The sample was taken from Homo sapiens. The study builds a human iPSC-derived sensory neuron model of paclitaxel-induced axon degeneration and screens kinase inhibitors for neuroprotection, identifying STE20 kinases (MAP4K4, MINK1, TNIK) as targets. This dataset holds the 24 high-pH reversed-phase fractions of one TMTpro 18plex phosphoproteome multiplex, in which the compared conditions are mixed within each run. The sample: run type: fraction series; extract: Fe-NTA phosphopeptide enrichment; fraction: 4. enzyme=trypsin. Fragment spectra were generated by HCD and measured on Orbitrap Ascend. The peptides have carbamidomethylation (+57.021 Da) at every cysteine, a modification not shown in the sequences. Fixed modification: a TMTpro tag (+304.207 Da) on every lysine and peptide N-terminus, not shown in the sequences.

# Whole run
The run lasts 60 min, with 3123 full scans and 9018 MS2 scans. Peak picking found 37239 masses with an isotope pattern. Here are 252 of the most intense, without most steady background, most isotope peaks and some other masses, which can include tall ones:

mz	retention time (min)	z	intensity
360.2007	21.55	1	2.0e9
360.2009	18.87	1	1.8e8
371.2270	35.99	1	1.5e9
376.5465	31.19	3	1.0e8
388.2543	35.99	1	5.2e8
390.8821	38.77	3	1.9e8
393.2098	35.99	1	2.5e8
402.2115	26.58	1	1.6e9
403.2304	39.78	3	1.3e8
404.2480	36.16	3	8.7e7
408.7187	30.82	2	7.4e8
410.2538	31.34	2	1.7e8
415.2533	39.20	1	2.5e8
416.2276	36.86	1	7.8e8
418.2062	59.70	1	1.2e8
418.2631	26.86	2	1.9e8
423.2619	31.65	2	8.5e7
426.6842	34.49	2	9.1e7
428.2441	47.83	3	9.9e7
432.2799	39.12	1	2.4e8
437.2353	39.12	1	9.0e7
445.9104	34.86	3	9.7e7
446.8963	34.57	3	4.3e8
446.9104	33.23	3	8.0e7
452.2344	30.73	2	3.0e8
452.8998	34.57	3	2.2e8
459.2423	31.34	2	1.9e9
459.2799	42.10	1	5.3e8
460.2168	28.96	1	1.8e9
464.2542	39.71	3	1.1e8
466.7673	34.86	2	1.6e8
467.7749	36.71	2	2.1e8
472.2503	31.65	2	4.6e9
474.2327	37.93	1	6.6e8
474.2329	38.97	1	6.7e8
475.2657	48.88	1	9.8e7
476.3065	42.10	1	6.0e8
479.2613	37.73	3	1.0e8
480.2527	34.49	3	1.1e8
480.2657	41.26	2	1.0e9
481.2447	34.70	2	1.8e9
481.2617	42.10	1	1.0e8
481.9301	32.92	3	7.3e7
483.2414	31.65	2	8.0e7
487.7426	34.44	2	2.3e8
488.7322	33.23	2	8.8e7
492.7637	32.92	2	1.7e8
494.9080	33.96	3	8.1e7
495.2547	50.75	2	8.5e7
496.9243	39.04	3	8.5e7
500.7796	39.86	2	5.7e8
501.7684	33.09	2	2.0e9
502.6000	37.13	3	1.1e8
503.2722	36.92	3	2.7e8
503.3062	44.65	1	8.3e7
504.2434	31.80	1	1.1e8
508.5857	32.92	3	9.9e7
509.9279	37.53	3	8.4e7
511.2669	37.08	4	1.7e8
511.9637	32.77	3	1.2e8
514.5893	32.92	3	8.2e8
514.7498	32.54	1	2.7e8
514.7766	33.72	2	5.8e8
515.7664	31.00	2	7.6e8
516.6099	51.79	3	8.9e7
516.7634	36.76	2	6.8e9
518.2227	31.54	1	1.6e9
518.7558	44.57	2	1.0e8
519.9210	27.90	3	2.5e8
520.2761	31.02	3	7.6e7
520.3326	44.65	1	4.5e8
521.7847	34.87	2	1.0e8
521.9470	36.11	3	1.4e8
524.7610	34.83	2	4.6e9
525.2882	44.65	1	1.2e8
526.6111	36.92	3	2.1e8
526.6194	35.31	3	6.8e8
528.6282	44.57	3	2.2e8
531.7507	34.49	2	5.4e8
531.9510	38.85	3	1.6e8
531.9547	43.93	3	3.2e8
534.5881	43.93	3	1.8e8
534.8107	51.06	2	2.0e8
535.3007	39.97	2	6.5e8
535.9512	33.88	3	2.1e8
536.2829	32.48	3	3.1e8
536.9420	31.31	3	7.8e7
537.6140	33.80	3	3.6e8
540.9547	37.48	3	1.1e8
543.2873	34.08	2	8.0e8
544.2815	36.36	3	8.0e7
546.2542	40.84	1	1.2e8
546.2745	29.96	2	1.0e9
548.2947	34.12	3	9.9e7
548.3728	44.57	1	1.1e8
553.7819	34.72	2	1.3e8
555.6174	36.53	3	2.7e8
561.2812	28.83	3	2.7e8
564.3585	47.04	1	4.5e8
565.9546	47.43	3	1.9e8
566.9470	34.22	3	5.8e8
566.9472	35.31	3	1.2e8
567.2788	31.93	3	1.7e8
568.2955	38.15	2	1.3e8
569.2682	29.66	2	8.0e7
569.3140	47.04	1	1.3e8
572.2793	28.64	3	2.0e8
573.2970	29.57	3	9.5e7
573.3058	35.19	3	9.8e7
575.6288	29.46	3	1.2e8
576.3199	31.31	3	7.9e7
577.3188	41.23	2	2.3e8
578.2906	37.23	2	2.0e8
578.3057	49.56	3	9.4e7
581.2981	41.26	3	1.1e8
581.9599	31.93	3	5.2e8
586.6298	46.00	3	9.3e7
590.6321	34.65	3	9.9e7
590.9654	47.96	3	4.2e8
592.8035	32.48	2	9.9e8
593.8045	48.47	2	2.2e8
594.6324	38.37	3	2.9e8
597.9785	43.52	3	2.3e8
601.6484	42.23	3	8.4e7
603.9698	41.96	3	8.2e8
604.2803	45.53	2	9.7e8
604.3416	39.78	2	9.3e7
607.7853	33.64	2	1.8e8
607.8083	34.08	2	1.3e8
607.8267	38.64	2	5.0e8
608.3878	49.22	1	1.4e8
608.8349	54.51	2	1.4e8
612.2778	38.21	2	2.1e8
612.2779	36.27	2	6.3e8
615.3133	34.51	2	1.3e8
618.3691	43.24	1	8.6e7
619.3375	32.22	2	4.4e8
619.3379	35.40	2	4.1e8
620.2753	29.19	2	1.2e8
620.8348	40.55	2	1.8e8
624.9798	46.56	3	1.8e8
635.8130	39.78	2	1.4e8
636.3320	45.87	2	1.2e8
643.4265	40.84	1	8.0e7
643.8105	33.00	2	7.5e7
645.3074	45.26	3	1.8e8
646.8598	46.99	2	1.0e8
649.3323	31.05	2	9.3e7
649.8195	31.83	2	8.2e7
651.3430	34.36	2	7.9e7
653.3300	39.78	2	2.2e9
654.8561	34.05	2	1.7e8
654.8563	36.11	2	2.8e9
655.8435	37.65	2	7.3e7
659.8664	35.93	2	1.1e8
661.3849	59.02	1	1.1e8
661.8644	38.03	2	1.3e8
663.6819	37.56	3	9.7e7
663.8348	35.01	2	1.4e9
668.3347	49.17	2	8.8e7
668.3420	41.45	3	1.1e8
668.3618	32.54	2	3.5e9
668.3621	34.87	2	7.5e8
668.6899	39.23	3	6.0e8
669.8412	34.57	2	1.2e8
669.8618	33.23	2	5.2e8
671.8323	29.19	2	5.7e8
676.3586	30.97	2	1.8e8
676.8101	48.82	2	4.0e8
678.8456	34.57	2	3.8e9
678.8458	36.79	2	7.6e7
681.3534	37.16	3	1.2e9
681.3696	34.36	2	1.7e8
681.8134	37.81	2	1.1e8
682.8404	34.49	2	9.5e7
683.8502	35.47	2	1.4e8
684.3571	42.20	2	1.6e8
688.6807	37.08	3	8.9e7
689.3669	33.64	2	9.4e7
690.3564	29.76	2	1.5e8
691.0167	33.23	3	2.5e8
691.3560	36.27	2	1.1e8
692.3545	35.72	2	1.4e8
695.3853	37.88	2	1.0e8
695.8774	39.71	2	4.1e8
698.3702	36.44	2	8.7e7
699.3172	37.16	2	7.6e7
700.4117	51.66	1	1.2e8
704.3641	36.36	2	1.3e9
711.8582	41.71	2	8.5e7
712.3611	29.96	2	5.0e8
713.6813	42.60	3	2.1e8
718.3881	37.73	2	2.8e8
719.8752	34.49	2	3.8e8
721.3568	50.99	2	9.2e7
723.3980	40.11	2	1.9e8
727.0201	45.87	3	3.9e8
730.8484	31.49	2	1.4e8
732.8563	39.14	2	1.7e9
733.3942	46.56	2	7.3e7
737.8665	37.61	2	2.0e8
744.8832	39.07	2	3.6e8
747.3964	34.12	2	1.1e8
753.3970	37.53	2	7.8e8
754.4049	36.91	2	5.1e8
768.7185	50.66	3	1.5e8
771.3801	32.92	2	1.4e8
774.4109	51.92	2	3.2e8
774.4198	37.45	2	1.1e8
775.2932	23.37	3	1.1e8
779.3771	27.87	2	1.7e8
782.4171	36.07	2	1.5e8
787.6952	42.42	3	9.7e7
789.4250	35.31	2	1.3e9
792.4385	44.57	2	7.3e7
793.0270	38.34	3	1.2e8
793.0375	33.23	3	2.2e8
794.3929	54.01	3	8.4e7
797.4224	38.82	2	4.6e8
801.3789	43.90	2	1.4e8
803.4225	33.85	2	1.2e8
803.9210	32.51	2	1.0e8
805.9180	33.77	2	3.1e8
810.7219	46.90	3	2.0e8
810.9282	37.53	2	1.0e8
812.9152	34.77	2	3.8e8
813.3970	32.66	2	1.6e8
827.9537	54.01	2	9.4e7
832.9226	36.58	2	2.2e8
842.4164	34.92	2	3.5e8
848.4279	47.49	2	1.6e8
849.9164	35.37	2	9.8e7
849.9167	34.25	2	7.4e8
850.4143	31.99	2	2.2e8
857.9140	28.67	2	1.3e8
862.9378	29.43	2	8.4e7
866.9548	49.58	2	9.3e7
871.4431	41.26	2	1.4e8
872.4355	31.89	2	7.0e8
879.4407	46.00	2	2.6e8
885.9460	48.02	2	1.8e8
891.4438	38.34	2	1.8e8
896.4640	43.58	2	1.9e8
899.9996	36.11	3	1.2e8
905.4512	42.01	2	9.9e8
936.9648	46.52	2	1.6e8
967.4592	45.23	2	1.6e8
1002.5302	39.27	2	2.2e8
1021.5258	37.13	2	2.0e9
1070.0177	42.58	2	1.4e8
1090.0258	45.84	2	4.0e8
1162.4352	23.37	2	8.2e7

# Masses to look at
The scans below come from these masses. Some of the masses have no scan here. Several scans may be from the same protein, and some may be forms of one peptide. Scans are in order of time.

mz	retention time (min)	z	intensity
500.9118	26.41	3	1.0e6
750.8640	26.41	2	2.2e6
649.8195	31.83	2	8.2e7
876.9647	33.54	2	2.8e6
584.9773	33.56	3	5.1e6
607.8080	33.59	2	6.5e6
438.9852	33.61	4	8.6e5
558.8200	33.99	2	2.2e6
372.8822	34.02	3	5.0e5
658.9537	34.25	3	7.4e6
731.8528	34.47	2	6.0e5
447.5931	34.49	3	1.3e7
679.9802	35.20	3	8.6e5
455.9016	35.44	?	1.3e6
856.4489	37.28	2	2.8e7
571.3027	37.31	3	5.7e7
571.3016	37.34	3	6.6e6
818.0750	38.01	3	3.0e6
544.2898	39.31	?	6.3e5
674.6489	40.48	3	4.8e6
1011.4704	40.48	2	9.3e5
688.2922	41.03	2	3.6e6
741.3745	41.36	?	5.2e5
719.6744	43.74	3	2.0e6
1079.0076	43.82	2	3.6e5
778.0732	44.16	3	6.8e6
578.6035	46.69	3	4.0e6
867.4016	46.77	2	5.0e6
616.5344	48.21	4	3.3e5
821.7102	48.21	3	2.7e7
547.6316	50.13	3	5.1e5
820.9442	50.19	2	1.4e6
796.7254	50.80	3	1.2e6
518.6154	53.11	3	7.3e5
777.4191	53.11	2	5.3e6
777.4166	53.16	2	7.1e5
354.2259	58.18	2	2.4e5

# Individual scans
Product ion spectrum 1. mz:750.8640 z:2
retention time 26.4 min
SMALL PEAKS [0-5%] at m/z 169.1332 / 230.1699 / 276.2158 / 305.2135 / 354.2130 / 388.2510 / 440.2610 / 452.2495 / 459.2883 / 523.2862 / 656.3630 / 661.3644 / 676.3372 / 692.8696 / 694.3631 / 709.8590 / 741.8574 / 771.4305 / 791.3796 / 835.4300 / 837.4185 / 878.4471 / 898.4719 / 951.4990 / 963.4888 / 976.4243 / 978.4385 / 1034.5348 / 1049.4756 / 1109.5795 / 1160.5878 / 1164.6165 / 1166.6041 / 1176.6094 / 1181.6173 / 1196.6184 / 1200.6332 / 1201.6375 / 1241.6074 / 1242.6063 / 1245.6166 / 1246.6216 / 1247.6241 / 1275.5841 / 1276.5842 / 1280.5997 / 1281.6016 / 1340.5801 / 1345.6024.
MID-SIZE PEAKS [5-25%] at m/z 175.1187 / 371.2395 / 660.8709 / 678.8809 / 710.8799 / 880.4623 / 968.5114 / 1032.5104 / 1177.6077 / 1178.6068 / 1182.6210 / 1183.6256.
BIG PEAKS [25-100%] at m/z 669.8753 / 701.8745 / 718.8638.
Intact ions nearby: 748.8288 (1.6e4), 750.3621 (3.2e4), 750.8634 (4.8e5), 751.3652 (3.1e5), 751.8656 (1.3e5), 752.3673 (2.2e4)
Interpretation: M[Oxidation]APSQQS[Phospho]PVR
Assignment confidence: 0.99
Peak identities: 701.87 (precursor-98^2) | 718.86 (precursor-64^2) | 371.24 (y3) | 175.12 (y1) | 880.46 (y8-98) | 1032.51 (b7-98) | 951.50 (y9-98) | 459.29 (b2-64) | 523.29 (b2) | 452.25 (b1) | 741.86 (precursor-18^2) | 978.44 (y8) | 354.21 (y3-17) | 771.43 (b5-64) | 835.43 (b5) | 1049.48 (y9) | 963.49 (b6) | 440.26 (y4-98) | 305.21 (whole tag)

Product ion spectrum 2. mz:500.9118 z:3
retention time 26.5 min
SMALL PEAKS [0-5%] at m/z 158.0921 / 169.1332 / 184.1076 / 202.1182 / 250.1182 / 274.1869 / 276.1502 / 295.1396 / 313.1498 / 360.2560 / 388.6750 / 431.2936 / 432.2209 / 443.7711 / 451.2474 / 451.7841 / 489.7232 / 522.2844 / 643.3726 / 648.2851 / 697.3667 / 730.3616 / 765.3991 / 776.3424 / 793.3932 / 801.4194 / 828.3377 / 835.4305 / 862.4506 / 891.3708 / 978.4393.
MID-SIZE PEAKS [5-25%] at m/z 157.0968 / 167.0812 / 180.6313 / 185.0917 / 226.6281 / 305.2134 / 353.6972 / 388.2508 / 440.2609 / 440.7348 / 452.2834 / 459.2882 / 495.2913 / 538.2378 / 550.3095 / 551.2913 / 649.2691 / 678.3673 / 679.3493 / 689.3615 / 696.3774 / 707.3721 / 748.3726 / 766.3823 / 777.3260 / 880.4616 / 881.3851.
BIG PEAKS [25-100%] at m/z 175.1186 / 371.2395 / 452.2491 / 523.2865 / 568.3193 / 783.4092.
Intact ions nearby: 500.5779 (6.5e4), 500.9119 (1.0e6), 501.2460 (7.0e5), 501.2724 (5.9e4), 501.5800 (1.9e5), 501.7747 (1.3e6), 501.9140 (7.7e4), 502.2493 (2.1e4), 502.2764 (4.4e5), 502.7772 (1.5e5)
The same neutral mass as scan 1, at another charge and at about the same time. Recurring here: scan 1's b1, b2, b5, y1, y3 and y8.
Interpretation: M[Oxidation]APSQQS[Phospho]PVR
Assignment confidence: 0.99
Peak identities: 523.29 (b2) | 452.25 (b1) | 371.24 (y3) | 568.32 (y5-98) | 175.12 (y1) | 783.41 (y7-98) | 459.29 (b2-64) | 440.26 (y4-98) | 305.21 (whole tag) | 495.29 (a2) | 157.10 (int. PS-28) | 880.46 (y8-98) | 696.38 (y6-98) | 881.39 (y7) | 707.37 (b4) | 649.27 (y5-17) | 777.33 (y6-17) | 185.09 (int. PS) | 538.24 (y4) | 167.08 (int. PS-18) | 689.36 (b4-18) | 440.73 (y8-98^2) | 835.43 (b5) | 978.44 (y8) | 776.34 (y6-18) | 313.15 (int. PSQ) | 648.29 (y5-18) | 489.72 (y8^2) | 295.14 (int. PSQ-18) | 643.37 (b4-64) | 274.19 (y2) | 158.09 (y1-17) | 388.68 (y6-18^2)

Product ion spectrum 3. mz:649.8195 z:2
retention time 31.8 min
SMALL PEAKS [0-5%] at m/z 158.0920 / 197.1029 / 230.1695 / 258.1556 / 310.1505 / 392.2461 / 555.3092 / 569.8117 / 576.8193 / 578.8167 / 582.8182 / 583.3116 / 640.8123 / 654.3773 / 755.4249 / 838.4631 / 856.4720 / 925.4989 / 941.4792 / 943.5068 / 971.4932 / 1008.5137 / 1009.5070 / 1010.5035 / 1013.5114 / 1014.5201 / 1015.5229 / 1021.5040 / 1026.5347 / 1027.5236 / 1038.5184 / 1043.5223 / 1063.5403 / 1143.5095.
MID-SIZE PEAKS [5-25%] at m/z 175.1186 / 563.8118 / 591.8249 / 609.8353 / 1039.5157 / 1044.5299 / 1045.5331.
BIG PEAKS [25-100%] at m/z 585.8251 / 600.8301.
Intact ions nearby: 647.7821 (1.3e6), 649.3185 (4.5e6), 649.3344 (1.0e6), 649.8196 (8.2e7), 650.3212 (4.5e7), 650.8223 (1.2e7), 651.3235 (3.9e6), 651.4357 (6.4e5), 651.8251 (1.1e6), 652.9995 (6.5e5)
Interpretation: SYVTTST[Phospho]R
Assignment confidence: 0.95
Runners-up: SYVTTS[Phospho]TR (0.05)
Peak identities (first sequence): 600.83 (precursor-98^2) | 175.12 (y1) | 654.38 (b3) | 555.31 (b2) | 755.42 (b4) | 856.47 (b5) | 1026.53 (b7-98) | 258.16 (y2-98) | 392.25 (b1) | 838.46 (b5-18) | 640.81 (precursor-18^2) | 158.09 (y1-17) | 943.51 (b6) | 925.50 (b6-18)

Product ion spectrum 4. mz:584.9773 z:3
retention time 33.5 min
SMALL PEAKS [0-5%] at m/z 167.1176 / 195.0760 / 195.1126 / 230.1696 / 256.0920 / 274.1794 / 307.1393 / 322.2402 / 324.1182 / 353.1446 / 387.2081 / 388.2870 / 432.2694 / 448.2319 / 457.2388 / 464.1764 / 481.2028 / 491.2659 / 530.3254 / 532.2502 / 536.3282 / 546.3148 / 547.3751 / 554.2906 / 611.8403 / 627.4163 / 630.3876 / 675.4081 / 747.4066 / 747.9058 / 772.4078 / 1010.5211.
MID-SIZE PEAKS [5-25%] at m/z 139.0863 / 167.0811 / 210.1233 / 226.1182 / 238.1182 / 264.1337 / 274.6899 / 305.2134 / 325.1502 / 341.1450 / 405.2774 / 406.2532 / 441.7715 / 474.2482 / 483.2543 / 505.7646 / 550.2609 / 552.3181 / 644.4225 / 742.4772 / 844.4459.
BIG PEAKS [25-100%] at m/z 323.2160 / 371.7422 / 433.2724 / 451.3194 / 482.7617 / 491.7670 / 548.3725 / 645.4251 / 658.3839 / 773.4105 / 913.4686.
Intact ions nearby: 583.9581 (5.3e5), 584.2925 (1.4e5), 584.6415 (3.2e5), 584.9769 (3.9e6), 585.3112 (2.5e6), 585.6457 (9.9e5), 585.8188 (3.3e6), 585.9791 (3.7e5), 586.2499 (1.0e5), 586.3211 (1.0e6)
Interpretation: QPQDAS[Phospho]PPPK
Assignment confidence: 0.99
Peak identities: 645.43 (y3) | 548.37 (y2) | 433.27 (b1) | 323.22 (y3^2) | 773.41 (b4) | 913.47 (b6-98) | 451.32 (y1) | 371.74 (y4^2) | 658.38 (b3) | 341.15 (int. PQD) | 274.69 (y2^2) | 742.48 (y4) | 552.32 (precursor-98^3) | 405.28 (a1) | 226.12 (int. PQ) | 305.21 (whole tag) | 406.25 (y5-98^2) | 844.45 (b5) | 441.77 (y6-98^2) | 611.84 (y9-98^2) | 167.12 (int. PP-28) | 195.11 (int. PP) | 630.39 (a3) | 627.42 (y3-18) | 1010.52 (b7-98) | 530.33 (b2)

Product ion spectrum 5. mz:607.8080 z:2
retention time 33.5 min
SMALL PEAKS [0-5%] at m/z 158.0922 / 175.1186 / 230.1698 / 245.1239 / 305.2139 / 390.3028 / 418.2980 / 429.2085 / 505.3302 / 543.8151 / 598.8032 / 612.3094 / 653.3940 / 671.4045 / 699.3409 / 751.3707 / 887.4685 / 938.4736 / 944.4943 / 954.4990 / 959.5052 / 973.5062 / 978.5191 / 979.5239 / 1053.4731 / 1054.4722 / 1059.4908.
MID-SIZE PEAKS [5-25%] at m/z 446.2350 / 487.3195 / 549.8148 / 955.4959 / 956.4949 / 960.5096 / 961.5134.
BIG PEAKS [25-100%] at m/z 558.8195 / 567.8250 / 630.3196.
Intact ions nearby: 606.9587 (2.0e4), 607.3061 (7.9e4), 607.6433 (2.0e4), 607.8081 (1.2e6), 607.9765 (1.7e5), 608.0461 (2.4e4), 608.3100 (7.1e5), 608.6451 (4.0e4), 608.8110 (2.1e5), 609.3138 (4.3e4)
Interpretation: LS[Phospho]PSPSSR
Assignment confidence: 0.95
Peak identities: 558.82 (precursor-98^2) | 630.32 (y6) | 487.32 (b2-98) | 446.24 (y4) | 175.12 (y1) | 751.37 (b4-18) | 598.80 (precursor-18^2) | 671.40 (b4-98) | 429.21 (y4-17) | 418.30 (b1) | 612.31 (y6-18) | 699.34 (y7-98) | 305.21 (whole tag) | 390.30 (a1) | 158.09 (y1-17) | 245.12 (y2-17)

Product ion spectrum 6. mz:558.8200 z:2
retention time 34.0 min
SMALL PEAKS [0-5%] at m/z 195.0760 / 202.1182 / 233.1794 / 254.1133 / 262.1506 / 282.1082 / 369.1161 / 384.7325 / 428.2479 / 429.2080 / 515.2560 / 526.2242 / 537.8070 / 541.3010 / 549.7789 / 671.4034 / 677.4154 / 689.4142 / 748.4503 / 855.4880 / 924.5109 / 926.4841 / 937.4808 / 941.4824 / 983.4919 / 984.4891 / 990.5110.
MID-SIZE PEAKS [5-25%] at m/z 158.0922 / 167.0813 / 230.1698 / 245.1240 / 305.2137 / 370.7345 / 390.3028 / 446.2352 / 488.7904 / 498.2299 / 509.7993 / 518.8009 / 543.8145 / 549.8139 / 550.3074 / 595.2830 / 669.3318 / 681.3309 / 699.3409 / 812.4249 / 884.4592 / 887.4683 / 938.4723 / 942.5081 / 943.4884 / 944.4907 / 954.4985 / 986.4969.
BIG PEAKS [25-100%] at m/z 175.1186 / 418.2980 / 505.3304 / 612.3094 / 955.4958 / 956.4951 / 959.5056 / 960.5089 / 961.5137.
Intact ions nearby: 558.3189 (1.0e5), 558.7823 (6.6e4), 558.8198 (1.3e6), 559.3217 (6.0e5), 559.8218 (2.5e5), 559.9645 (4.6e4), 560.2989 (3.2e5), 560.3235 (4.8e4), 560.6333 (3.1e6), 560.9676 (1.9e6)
Relative to scan 5, the neutral mass is about 97.98 Da lighter. Recurring here: scan 5's b1, y1 and y4.
Interpretation: LSPS[Dehydrated]PSSR
Assignment confidence: 0.85
Peak identities: 505.33 (b2) | 418.30 (b1) | 612.31 (y6) | 175.12 (y1) | 699.34 (y7) | 549.81 (precursor-18^2) | 498.23 (y5-17) | 390.30 (a1) | 595.28 (y6-17) | 446.24 (y4) | 305.21 (whole tag) | 158.09 (y1-17) | 550.31 (precursor-17^2) | 681.33 (y7-18) | 245.12 (y2-17) | 855.49 (b6) | 429.21 (y4-17) | 254.11 (int. SPS[Dehydrated]) | 262.15 (y2) | 671.40 (b4) | 515.26 (y5) | 924.51 (b7-18)

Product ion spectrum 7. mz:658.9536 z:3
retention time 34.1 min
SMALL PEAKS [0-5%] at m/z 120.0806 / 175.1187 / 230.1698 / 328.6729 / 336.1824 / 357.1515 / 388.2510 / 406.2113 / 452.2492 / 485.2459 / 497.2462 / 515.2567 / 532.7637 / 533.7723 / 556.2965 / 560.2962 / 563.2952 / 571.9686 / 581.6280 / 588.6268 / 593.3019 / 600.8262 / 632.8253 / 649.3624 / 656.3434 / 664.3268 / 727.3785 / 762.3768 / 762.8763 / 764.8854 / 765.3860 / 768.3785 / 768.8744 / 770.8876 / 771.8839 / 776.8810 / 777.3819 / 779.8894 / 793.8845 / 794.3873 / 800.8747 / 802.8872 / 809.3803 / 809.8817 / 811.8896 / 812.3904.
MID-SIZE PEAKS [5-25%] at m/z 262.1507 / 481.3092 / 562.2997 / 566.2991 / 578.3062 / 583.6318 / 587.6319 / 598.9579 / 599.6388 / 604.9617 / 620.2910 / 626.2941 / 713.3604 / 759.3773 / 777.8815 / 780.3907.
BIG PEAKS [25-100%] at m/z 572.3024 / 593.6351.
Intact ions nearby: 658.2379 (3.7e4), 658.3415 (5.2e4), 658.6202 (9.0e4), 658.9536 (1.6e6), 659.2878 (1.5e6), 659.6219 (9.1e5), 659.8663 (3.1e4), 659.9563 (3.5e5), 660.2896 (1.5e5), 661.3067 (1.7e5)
Interpretation: M[Oxidation]FGGPGTAS[Phospho]RPSS[Phospho]SR
Assignment confidence: 0.40
Runners-up: M[Oxidation]FGGPGTAS[Phospho]RPS[Phospho]SSR (0.20); M[Oxidation]FGGPGT[Phospho]ASRPSS[Phospho]SR (0.15); M[Oxidation]FGGPGT[Phospho]ASRPS[Phospho]SSR (0.05)
Peak identities (first sequence): 626.29 (precursor-98^3) | 262.15 (y2) | 713.36 (b4) | 515.26 (y5-98) | 649.36 (b4-64) | 175.12 (y1) | 336.18 (y6-98^2) | 632.83 (b10-98^2) | 120.08 (imm. F) | 452.25 (b1) | 656.34 (b3)

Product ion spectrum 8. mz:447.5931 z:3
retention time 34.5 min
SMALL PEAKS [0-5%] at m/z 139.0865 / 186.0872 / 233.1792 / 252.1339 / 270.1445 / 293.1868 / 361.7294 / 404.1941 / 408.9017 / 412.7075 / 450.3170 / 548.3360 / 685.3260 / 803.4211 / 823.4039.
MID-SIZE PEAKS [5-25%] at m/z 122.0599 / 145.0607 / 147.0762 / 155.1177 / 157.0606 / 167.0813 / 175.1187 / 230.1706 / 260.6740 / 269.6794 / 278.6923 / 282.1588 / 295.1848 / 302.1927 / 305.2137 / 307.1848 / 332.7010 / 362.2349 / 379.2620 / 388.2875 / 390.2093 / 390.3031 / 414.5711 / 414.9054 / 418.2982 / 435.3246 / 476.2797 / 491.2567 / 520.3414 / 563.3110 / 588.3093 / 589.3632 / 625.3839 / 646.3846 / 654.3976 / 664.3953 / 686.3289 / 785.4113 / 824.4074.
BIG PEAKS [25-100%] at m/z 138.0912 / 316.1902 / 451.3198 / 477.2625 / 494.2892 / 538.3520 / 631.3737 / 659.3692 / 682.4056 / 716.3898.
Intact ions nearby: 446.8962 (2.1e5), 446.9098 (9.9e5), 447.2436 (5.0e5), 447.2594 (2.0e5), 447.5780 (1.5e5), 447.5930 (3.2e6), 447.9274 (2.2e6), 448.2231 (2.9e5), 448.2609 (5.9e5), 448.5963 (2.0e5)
Interpretation: GDS[Dehydrated]IGSSK
Assignment confidence: 0.85
Peak identities: 451.32 (y1) | 538.35 (y2) | 631.37 (a4) | 716.39 (b5) | 682.41 (y4) | 477.26 (b2) | 659.37 (b4) | 362.23 (b1) | 305.21 (whole tag) | 664.40 (y4-18) | 625.38 (y3) | 260.67 (y2-18^2) | 269.68 (y2^2) | 520.34 (y2-18) | 332.70 (y4-18^2) | 785.41 (b6-18) | 803.42 (b6)

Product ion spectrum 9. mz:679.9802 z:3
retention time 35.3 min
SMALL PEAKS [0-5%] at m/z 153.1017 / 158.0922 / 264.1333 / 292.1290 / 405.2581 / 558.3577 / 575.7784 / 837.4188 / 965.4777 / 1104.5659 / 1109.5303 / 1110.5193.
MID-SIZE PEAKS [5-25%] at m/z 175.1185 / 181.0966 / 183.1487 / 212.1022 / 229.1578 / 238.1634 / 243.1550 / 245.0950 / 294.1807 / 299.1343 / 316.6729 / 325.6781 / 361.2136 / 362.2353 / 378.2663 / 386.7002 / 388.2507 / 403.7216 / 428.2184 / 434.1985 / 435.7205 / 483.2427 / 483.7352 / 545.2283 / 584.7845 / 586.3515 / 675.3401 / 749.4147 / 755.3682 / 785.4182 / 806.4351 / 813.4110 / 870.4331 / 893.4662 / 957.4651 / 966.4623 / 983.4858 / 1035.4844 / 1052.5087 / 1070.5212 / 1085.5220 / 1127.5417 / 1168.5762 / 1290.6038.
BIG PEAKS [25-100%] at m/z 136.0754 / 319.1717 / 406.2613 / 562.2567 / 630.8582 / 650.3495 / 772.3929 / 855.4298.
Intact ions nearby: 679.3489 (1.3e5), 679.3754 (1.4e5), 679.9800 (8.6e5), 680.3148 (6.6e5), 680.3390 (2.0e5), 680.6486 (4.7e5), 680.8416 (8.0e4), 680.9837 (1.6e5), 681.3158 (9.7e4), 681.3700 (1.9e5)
Interpretation: TPM[Oxidation]YGSQT[Phospho]PLQDGSR
Assignment confidence: 0.99
Peak identities: 772.39 (y7) | 406.26 (b1) | 650.35 (b3) | 136.08 (imm. Y) | 319.17 (y3) | 855.43 (y8-98) | 562.26 (y5) | 434.20 (y4) | 586.35 (b3-64) | 675.34 (y6) | 870.43 (b5) | 428.22 (y8-98^2) | 1070.52 (y10-98) | 386.70 (y7^2) | 813.41 (b4) | 1127.54 (y11-98) | 175.12 (y1) | 957.47 (b6) | 749.41 (b4-64) | 806.44 (b5-64) | 983.49 (y9-98) | 545.23 (y5-17) | 1290.60 (y12-98) | 1085.52 (b7) | 755.37 (y7-17) | 378.27 (a1) | 785.42 (a4) | 245.10 (int. PM[Oxidation]) | 893.47 (b6-64) | 158.09 (y1-17)

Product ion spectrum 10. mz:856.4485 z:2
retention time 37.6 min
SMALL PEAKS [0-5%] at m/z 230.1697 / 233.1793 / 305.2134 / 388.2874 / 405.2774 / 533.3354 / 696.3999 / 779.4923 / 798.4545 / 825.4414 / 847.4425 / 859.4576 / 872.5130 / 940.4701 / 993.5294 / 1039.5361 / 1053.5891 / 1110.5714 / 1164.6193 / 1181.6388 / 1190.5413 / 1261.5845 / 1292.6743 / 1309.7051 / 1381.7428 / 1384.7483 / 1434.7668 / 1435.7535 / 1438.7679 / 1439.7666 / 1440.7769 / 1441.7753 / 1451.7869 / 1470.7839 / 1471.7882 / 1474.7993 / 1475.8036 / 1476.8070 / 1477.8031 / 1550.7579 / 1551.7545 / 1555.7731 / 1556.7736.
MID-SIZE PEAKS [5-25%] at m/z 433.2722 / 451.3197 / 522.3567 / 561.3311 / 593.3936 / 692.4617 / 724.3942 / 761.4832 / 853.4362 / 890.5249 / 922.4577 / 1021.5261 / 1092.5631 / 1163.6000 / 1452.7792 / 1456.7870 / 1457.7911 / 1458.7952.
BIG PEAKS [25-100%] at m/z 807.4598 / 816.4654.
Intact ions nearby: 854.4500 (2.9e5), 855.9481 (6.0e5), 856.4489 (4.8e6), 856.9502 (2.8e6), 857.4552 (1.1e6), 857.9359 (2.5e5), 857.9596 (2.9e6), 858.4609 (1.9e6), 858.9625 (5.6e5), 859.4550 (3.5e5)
Interpretation: QQYES[Phospho]VAAK
Assignment confidence: 0.99
Peak identities: 807.46 (precursor-98^2) | 433.27 (b1) | 1021.53 (b6-98) | 593.39 (y3) | 451.32 (y1) | 922.46 (b5-98) | 561.33 (b2) | 522.36 (y2) | 853.44 (b4) | 1092.56 (b7-98) | 724.39 (b3) | 692.46 (y4) | 890.52 (y6-98) | 1163.60 (b8-98) | 761.48 (y5-98) | 1053.59 (y7-98) | 305.21 (whole tag) | 1181.64 (y8-98) | 696.40 (a3) | 847.44 (precursor-18^2) | 405.28 (a1) | 1190.54 (b7) | 533.34 (a2) | 825.44 (a4) | 1261.58 (b8) | 859.46 (y5)

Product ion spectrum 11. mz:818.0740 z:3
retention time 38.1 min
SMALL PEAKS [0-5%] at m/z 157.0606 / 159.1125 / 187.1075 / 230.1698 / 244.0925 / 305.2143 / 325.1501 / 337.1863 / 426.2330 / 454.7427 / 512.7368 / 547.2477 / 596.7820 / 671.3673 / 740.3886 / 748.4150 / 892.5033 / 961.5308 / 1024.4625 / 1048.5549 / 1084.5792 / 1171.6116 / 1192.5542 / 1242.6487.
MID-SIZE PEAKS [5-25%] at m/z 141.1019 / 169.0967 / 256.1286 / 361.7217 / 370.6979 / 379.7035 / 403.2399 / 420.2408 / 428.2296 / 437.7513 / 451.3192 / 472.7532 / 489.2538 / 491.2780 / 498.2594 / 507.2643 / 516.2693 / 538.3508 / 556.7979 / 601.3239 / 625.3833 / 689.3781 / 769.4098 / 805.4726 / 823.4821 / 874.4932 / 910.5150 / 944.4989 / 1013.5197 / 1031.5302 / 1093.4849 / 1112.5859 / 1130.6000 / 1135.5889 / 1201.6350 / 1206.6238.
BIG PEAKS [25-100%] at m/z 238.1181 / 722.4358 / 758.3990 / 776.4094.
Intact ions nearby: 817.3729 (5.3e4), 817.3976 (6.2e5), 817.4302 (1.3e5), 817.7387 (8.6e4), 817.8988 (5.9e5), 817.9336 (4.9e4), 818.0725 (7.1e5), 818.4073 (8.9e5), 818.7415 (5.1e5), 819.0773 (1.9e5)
Interpretation: DAPTSPASVAS[Phospho]SSSTPSSK
Assignment confidence: 0.75
Runners-up: DAPTSPASVASS[Phospho]SSTPSSK (0.10); DAPTSPASVASSS[Phospho]STPSSK (0.10)
Peak identities (first sequence): 722.44 (y4) | 776.41 (b5) | 758.40 (b5-18) | 238.12 (int. SPA-18) | 491.28 (b2) | 1013.52 (b8-18) | 538.35 (y2) | 689.38 (b4) | 625.38 (y3) | 451.32 (y1) | 420.24 (b1) | 805.47 (y5-18) | 944.50 (b7) | 1031.53 (b8) | 256.13 (int. SPA) | 361.72 (y4^2) | 403.24 (y5-18^2) | 1130.60 (b9) | 1112.59 (b9-18) | 169.10 (int. AP) | 1201.64 (b10) | 823.48 (y5) | 910.52 (y6) | 141.10 (int. AP-28) | 671.37 (b4-18) | 892.50 (y6-18) | 159.11 (int. SV-28) | 748.42 (a5) | 305.21 (whole tag) | 426.23 (int. PASVA) | 1084.58 (y8) | 187.11 (int. SV)

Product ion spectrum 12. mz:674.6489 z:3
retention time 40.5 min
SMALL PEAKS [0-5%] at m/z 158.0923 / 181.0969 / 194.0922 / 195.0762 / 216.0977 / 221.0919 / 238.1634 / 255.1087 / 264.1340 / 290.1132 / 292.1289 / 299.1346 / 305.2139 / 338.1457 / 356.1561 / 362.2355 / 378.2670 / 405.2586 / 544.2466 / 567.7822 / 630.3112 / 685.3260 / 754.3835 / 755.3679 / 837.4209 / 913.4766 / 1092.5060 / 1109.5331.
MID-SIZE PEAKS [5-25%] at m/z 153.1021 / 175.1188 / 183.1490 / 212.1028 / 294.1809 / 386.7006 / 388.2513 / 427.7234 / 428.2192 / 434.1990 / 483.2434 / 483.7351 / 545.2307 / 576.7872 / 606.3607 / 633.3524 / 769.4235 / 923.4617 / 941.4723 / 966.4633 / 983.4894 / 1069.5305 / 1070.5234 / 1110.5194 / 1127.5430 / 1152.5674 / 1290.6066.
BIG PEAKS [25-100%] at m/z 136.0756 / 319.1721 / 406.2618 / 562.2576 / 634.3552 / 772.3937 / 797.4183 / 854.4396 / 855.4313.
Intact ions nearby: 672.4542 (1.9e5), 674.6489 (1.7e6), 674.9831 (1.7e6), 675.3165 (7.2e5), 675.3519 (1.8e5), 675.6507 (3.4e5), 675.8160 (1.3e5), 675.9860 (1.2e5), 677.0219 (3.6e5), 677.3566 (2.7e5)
Relative to scan 9, the neutral mass is about 15.99 Da lighter. Shared peaks include scan 9's b1, y1, y3, y4, y5, y7 and y7^2. Moved by the same mass: scan 9's b3 to 634.36, b4 to 797.42, b5 to 854.44, b6 to 941.47, b7 to 1069.53.
Interpretation: TPMYGSQT[Phospho]PLQDGSR
Assignment confidence: 0.99
Peak identities: 634.36 (b3) | 772.39 (y7) | 136.08 (imm. Y) | 406.26 (b1) | 855.43 (y8-98) | 319.17 (y3) | 797.42 (b4) | 562.26 (y5) | 854.44 (b5) | 434.20 (y4) | 1127.54 (y11-98) | 606.36 (a3) | 941.47 (b6) | 1152.57 (b8-98) | 428.22 (y8-98^2) | 386.70 (y7^2) | 769.42 (a4) | 175.12 (y1) | 1070.52 (y10-98) | 545.23 (y5-17) | 983.49 (y9-98) | 1069.53 (b7) | 923.46 (b6-18) | 1290.61 (y12-98) | 221.09 (int. YG) | 755.37 (y7-17) | 216.10 (int. SQ) | 378.27 (a1) | 913.48 (a6) | 158.09 (y1-17) | 754.38 (y7-18) | 544.25 (y5-18) | 305.21 (whole tag)

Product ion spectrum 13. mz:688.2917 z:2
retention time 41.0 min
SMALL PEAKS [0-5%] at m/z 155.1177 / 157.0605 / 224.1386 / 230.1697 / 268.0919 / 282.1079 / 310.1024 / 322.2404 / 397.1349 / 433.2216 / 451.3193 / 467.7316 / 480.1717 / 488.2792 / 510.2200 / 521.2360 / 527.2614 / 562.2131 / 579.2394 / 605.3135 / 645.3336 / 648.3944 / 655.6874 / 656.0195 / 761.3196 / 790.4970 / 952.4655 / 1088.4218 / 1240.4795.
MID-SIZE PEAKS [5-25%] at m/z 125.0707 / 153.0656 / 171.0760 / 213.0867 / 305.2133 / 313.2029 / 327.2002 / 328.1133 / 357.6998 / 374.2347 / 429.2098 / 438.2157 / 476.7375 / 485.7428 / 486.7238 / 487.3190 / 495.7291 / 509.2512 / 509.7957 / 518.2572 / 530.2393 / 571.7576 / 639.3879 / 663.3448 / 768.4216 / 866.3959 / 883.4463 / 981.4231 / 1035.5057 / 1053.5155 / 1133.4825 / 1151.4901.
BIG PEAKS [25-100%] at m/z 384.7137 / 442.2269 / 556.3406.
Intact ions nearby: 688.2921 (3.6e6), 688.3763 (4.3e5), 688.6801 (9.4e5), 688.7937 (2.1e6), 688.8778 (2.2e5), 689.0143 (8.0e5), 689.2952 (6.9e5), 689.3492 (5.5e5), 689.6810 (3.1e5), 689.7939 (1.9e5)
Interpretation: no peptide assigned

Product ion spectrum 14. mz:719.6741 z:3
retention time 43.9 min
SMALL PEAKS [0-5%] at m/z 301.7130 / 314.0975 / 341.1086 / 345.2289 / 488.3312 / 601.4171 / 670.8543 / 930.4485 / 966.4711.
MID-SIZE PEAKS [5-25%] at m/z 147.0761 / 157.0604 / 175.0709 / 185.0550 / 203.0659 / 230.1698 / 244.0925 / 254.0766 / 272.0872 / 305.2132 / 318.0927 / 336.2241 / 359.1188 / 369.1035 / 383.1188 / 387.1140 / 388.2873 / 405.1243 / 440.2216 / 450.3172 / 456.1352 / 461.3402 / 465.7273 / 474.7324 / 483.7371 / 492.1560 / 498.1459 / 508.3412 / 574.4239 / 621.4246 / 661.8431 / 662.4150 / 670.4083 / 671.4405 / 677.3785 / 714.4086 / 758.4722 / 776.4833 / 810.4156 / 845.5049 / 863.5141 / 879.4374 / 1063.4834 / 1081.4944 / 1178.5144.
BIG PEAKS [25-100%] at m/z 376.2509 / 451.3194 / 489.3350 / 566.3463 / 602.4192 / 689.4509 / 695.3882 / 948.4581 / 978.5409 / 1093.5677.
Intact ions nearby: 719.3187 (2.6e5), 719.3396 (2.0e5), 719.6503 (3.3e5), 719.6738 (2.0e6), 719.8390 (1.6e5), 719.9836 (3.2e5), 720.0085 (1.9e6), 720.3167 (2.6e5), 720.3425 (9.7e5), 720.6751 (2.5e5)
Interpretation: AIISSSDDSS[Phospho]DEDK
Assignment confidence: 0.90
Runners-up: AIISSSDDS[Phospho]SDEDK (0.05)
Peak identities (first sequence): 489.34 (b2) | 602.42 (b3) | 566.35 (y2) | 451.32 (y1) | 689.45 (b4) | 695.39 (y3) | 376.25 (b1) | 1093.57 (b8) | 978.54 (b7) | 810.42 (y4) | 677.38 (y3-18) | 758.47 (b5-18) | 776.48 (b5) | 671.44 (b4-18) | 863.51 (b6) | 305.21 (whole tag) | 318.09 (int. SDD) | 157.06 (int. SS-18) | 175.07 (int. SS) | 845.50 (b6-18) | 879.44 (y5-98) | 405.12 (int. SSDD) | 461.34 (a2) | 203.07 (int. SD) | 440.22 (y5-98^2) | 147.08 (int. SS-28) | 185.06 (int. SD-18) | 483.74 (y6-98^2) | 1081.49 (y7-98) | 574.42 (a3) | 966.47 (y6-98)

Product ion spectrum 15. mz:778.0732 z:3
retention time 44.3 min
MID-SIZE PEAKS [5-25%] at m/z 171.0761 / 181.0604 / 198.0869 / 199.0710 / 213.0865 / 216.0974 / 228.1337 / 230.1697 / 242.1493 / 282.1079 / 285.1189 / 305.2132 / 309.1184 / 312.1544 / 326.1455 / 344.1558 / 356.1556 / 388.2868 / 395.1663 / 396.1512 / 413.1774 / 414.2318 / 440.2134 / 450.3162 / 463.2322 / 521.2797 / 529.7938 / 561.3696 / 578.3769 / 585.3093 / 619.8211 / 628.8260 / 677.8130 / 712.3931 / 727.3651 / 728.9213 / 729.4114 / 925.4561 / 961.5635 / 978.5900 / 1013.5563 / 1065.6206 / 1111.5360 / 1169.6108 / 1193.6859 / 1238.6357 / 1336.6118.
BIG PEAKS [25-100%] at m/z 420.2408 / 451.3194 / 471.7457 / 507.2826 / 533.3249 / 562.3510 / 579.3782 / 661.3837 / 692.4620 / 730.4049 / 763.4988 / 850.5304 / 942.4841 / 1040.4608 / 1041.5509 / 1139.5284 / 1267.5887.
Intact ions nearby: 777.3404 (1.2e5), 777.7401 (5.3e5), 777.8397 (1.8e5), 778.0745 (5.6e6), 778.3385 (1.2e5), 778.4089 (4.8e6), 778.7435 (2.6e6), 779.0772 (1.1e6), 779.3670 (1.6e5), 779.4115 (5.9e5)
Interpretation: DLQS[Phospho]PDVQSQSALQK
Assignment confidence: 0.99
Peak identities: 451.32 (y1) | 579.38 (y2) | 730.40 (b4-98) | 692.46 (y3) | 1139.53 (b7) | 850.53 (y5) | 1041.55 (b7-98) | 661.38 (b3) | 942.48 (b6-98) | 763.50 (y4) | 1040.46 (b6) | 562.35 (y2-17) | 533.32 (b2) | 420.24 (b1) | 1267.59 (b8) | 1169.61 (b8-98) | 1065.62 (y7) | 216.10 (int. QS) | 198.09 (int. QS-18) | 213.09 (int. PD) | 561.37 (y2-18) | 1111.54 (a7) | 305.21 (whole tag) | 326.15 (int. QSQ-18) | 978.59 (y6) | 961.56 (y6-17) | 1336.61 (b9-18) | 344.16 (int. QSQ) | 312.15 (int. PDV) | 440.21 (int. PDVQ) | 228.13 (int. VQ) | 1193.69 (y8) | 242.15 (int. LQ)

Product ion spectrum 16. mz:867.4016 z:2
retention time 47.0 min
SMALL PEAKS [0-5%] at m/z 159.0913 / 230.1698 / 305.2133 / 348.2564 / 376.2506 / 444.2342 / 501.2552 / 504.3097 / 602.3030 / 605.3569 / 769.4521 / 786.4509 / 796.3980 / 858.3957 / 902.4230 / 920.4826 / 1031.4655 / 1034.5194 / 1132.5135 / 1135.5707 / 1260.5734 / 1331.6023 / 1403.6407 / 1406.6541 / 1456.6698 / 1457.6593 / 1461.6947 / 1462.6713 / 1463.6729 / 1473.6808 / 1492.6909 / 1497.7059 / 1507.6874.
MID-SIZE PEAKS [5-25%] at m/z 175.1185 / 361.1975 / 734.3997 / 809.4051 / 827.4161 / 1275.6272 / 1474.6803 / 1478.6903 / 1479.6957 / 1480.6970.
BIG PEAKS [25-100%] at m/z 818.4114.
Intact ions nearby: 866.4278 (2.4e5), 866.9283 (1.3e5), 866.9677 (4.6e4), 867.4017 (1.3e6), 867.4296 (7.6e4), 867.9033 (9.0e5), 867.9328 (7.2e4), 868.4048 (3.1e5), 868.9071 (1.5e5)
Interpretation: AQTEWNTGT[Phospho]WR
Assignment confidence: 0.99
Peak identities: 818.41 (precursor-98^2) | 361.20 (y2) | 1275.63 (b9-98) | 175.12 (y1) | 734.40 (b4) | 902.42 (y7-98) | 376.25 (b1) | 1260.57 (y10-98) | 1132.51 (y9-98) | 1034.52 (b6) | 504.31 (b2) | 1461.69 (b10-98) | 920.48 (b5) | 159.09 (imm. W) | 305.21 (whole tag) | 1031.47 (y8-98) | 605.36 (b3) | 1135.57 (b7) | 501.26 (y4-98) | 602.30 (y5-98) | 858.40 (precursor-18^2) | 348.26 (a1) | 444.23 (y3-98)

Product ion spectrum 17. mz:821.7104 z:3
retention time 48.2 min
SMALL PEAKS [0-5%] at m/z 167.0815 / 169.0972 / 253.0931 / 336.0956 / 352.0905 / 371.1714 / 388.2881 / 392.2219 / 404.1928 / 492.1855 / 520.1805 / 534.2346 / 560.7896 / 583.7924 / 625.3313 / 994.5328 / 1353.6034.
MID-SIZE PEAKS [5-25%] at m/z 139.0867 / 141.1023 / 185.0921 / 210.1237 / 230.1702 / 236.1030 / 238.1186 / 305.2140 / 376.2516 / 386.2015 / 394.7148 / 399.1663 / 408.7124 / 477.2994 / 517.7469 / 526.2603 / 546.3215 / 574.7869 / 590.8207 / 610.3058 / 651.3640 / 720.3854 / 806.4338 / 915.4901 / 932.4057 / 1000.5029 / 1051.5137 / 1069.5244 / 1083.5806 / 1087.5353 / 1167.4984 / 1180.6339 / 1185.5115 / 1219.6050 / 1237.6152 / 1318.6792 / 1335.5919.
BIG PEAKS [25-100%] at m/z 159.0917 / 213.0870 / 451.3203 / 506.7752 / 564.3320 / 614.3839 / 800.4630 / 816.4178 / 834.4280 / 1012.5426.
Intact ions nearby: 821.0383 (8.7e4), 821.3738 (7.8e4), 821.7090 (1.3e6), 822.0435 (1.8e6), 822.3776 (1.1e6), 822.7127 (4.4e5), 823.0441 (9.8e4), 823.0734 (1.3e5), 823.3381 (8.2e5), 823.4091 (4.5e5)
Interpretation: ATSSS[Phospho]NPSS[Phospho]PAPDWYK
Assignment confidence: 0.85
Runners-up: ATSSS[Phospho]NPS[Phospho]SPAPDWYK (0.10)
Peak identities (first sequence): 1012.54 (y5) | 614.38 (y2) | 834.43 (b6-98) | 451.32 (y1) | 800.46 (y3) | 506.78 (y5^2) | 213.09 (int. PD) | 159.09 (imm. W) | 564.33 (b3) | 915.49 (y4) | 399.17 (int. PDW) | 720.39 (b5-98) | 1185.51 (b9-98) | 932.41 (b6) | 185.09 (int. PS) | 376.25 (b1) | 477.30 (b2) | 141.10 (int. PA-28) | 1180.63 (y7) | 651.36 (b4) | 1083.58 (y6) | 546.32 (b3-18) | 590.82 (y7^2) | 305.21 (whole tag) | 167.08 (int. PS-18) | 625.33 (y8-98^2) | 169.10 (int. PA) | 392.22 (y3-17^2) | 994.53 (y5-18) | 520.18 (int. PSS[Phospho]PA) | 336.10 (int. S[Phospho]PA) | 352.09 (int. PSS[Phospho]) | 1353.60 (b11-98)

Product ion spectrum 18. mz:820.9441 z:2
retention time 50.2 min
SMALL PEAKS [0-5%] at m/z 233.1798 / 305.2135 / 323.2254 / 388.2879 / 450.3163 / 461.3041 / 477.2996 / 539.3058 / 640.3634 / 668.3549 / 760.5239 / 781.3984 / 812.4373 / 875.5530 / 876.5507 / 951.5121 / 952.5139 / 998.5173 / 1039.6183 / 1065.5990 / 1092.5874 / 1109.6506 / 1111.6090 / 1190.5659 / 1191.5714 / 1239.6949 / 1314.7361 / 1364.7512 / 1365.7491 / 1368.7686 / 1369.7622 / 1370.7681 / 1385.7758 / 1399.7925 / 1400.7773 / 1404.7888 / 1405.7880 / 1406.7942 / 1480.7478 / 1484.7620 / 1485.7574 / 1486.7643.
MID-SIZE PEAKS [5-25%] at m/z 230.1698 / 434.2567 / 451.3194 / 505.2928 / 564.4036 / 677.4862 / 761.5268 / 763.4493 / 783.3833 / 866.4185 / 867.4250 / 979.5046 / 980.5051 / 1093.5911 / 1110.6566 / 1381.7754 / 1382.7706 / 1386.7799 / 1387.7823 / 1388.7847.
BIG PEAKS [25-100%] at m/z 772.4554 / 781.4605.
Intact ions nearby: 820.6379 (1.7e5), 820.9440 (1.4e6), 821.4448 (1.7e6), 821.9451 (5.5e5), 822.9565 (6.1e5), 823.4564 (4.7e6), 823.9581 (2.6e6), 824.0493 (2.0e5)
Interpretation: EAYDT[Phospho]LIK
Assignment confidence: 0.99
Peak identities: 451.32 (y1) | 434.26 (b1) | 783.38 (b4) | 867.43 (b5-98 iso1) | 866.42 (b5-98) | 677.49 (y3) | 564.40 (y2) | 505.29 (b2) | 979.50 (b6-98) | 760.52 (y4-98) | 305.21 (whole tag) | 668.35 (b3) | 875.55 (y5-98) | 1092.59 (b7-98) | 1109.65 (y7-98) | 477.30 (a2) | 1190.57 (b7) | 640.36 (a3)

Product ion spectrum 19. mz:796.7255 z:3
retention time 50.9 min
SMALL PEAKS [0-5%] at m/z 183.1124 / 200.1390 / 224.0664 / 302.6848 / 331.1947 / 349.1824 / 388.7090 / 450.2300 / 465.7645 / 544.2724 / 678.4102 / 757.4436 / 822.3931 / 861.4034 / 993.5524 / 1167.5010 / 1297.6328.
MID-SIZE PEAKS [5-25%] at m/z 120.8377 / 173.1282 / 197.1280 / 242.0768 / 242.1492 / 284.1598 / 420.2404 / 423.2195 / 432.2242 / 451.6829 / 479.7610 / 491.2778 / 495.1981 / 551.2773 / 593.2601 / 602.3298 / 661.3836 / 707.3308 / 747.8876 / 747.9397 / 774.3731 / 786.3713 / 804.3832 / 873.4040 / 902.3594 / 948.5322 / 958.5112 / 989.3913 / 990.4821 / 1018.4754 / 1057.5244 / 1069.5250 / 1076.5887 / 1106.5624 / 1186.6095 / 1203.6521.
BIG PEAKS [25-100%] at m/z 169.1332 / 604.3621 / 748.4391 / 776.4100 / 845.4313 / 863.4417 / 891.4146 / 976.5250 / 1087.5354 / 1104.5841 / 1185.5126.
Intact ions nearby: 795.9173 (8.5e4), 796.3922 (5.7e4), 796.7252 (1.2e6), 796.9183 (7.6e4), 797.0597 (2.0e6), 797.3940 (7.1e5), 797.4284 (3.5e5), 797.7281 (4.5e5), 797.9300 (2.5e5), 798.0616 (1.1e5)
Interpretation: DALGDSLQVPVSPSS[Phospho]TTSSR
Assignment confidence: 0.60
Runners-up: DALGDSLQVPVSPS[Phospho]STTSSR (0.40)
Peak identities (first sequence): 1087.54 (y11-98) | 863.44 (b6) | 845.43 (b6-18) | 776.41 (b5) | 1185.51 (y11) | 1104.58 (b8) | 169.13 (int. VP-28) | 604.36 (b3) | 891.41 (y9-98) | 976.53 (b7) | 491.28 (b2) | 804.38 (y8-98) | 1203.65 (b9) | 989.39 (y9) | 593.26 (y11^2) | 197.13 (int. VP) | 284.16 (int. PVS) | 902.36 (y8) | 432.22 (y4-18) | 661.38 (b4) | 420.24 (b1) | 551.28 (y5) | 958.51 (b7-18) | 990.48 (y10-98) | 242.15 (int. LQ) | 451.68 (y8^2) | 495.20 (y9^2) | 948.53 (a7) | 707.33 (y7-98) | 1076.59 (a8) | 450.23 (y4) | 1167.50 (y11-18) | 544.27 (y11-98^2) | 349.18 (y3)

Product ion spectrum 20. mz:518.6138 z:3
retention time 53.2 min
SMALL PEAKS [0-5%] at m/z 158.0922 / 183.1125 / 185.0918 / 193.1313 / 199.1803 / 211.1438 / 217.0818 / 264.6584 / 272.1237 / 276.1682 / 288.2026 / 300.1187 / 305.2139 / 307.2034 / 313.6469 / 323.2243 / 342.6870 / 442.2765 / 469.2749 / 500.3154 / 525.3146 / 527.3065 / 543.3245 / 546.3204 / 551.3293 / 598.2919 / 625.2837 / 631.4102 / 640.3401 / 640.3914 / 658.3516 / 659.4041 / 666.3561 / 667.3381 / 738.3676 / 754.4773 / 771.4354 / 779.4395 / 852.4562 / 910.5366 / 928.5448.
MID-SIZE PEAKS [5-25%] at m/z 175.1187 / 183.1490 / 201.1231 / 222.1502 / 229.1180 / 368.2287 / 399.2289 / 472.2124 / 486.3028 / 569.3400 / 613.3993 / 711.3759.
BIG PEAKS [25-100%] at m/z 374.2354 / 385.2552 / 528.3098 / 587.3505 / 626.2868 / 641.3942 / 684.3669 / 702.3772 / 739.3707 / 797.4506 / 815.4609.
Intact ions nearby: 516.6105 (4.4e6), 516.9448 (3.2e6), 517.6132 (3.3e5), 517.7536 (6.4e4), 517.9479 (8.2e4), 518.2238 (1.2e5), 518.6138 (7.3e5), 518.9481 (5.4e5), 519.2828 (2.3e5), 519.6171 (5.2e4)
Interpretation: S[Phospho]PGLLDTTPIR
Assignment confidence: 0.99
Peak identities: 702.38 (y6) | 626.29 (b3) | 587.35 (y5) | 739.37 (b4) | 528.31 (b3-98) | 815.46 (y7) | 684.37 (y6-18) | 641.39 (b4-98) | 385.26 (y3) | 797.45 (y7-18) | 711.38 (a4) | 175.12 (y1) | 368.23 (y3-17) | 486.30 (y4) | 472.21 (b1) | 229.12 (int. LD) | 569.34 (y5-18) | 183.15 (int. PI-28) | 399.23 (y7-18^2) | 201.12 (int. LD-28) | 342.69 (y6-18^2) | 928.54 (y8) | 193.13 (y3^2) | 598.29 (a3) | 754.48 (b5-98) | 211.14 (int. PI) | 217.08 (int. DT) | 910.54 (y8-18) | 469.27 (y4-17) | 158.09 (y1-17) | 288.20 (y2) | 305.21 (whole tag) | 852.46 (b5)

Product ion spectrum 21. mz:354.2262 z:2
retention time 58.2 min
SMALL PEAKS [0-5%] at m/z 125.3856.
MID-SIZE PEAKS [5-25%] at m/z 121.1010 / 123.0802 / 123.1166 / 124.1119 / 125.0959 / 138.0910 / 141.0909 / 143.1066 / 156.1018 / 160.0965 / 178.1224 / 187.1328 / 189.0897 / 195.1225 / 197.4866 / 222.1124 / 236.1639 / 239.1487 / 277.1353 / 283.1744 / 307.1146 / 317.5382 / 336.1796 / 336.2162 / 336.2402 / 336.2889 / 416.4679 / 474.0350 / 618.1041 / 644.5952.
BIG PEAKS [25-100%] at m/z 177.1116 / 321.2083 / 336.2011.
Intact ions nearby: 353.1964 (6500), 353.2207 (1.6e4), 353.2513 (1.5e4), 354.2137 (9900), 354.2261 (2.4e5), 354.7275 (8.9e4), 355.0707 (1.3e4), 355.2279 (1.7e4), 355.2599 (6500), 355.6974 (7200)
Interpretation: no peptide assigned

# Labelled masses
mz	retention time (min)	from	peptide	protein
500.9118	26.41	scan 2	M[Oxidation]APSQQS[Phospho]PVR	ABI2
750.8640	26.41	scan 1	M[Oxidation]APSQQS[Phospho]PVR	ABI2
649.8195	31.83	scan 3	SYVTTST[Phospho]R (site uncertain)	VIM
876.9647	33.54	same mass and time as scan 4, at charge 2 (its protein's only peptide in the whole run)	QPQDAS[Phospho]PPPK	DNMBP (rests on one peptide)
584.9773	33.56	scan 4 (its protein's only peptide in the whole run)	QPQDAS[Phospho]PPPK	DNMBP (rests on one peptide)
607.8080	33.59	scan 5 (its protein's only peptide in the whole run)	LS[Phospho]PSPSSR	LMNB2 (or a close relative) (rests on one peptide)
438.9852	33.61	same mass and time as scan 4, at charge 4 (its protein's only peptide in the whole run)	QPQDAS[Phospho]PPPK	DNMBP (rests on one peptide)
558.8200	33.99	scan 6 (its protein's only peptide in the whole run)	LSPS[Dehydrated]PSSR	LMNB2 (or a close relative) (rests on one peptide)
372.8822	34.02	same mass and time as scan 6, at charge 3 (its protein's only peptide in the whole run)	LSPS[Dehydrated]PSSR	LMNB2 (or a close relative) (rests on one peptide)
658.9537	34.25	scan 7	M[Oxidation]FGGPGTAS[Phospho]RPSS[Phospho]SR (only a guess)	VIM, if the peptide is right
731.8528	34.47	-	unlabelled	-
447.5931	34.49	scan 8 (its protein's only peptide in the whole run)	GDS[Dehydrated]IGSSK	R3HDM2 (rests on one peptide)
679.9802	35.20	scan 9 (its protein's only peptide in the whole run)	TPM[Oxidation]YGSQT[Phospho]PLQDGSR	SUPT5H (rests on one peptide)
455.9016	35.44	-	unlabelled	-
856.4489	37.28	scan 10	QQYES[Phospho]VAAK	VIM
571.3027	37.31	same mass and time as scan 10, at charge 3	QQYES[Phospho]VAAK	VIM
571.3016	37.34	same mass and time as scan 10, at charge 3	QQYES[Phospho]VAAK	VIM
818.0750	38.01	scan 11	DAPTSPASVAS[Phospho]SSSTPSSK (site uncertain)	TLE3
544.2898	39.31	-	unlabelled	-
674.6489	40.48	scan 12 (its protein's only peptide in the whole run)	TPMYGSQT[Phospho]PLQDGSR	SUPT5H (rests on one peptide)
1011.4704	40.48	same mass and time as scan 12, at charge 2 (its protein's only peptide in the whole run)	TPMYGSQT[Phospho]PLQDGSR	SUPT5H (rests on one peptide)
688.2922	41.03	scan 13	unlabelled	-
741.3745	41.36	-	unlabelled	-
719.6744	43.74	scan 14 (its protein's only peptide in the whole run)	AIISSSDDSS[Phospho]DEDK (site uncertain)	CTR9 (rests on one peptide)
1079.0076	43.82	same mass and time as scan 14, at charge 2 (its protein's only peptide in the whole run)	AIISSSDDSS[Phospho]DEDK (site uncertain)	CTR9 (rests on one peptide)
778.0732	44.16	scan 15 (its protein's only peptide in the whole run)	DLQS[Phospho]PDVQSQSALQK	MCC (rests on one peptide)
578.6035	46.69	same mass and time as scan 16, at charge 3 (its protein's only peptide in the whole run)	AQTEWNTGT[Phospho]WR	SCAMP4 (rests on one peptide)
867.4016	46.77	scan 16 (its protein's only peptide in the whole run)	AQTEWNTGT[Phospho]WR	SCAMP4 (rests on one peptide)
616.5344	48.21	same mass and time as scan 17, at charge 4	ATSSS[Phospho]NPSS[Phospho]PAPDWYK (site uncertain)	ATRX
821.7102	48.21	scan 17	ATSSS[Phospho]NPSS[Phospho]PAPDWYK (site uncertain)	ATRX
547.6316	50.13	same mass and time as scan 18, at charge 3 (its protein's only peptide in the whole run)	EAYDT[Phospho]LIK	FAS (rests on one peptide)
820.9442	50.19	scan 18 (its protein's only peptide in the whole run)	EAYDT[Phospho]LIK	FAS (rests on one peptide)
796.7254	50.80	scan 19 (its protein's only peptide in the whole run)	DALGDSLQVPVSPSS[Phospho]TTSSR (site uncertain)	PALM2AKAP2 (rests on one peptide)
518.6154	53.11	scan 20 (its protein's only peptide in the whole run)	S[Phospho]PGLLDTTPIR	SLX4 (rests on one peptide)
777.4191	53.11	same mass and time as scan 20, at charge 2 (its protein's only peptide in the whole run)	S[Phospho]PGLLDTTPIR	SLX4 (rests on one peptide)
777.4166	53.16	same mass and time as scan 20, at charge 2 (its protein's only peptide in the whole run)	S[Phospho]PGLLDTTPIR	SLX4 (rests on one peptide)
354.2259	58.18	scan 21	unlabelled	-

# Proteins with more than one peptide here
- Scans 3 and 10: 2 peptides of Vimentin (VIM, P08670). These scans cover residues 29-36 and 274-282 of its 466 residues. Scan 7 may belong here too.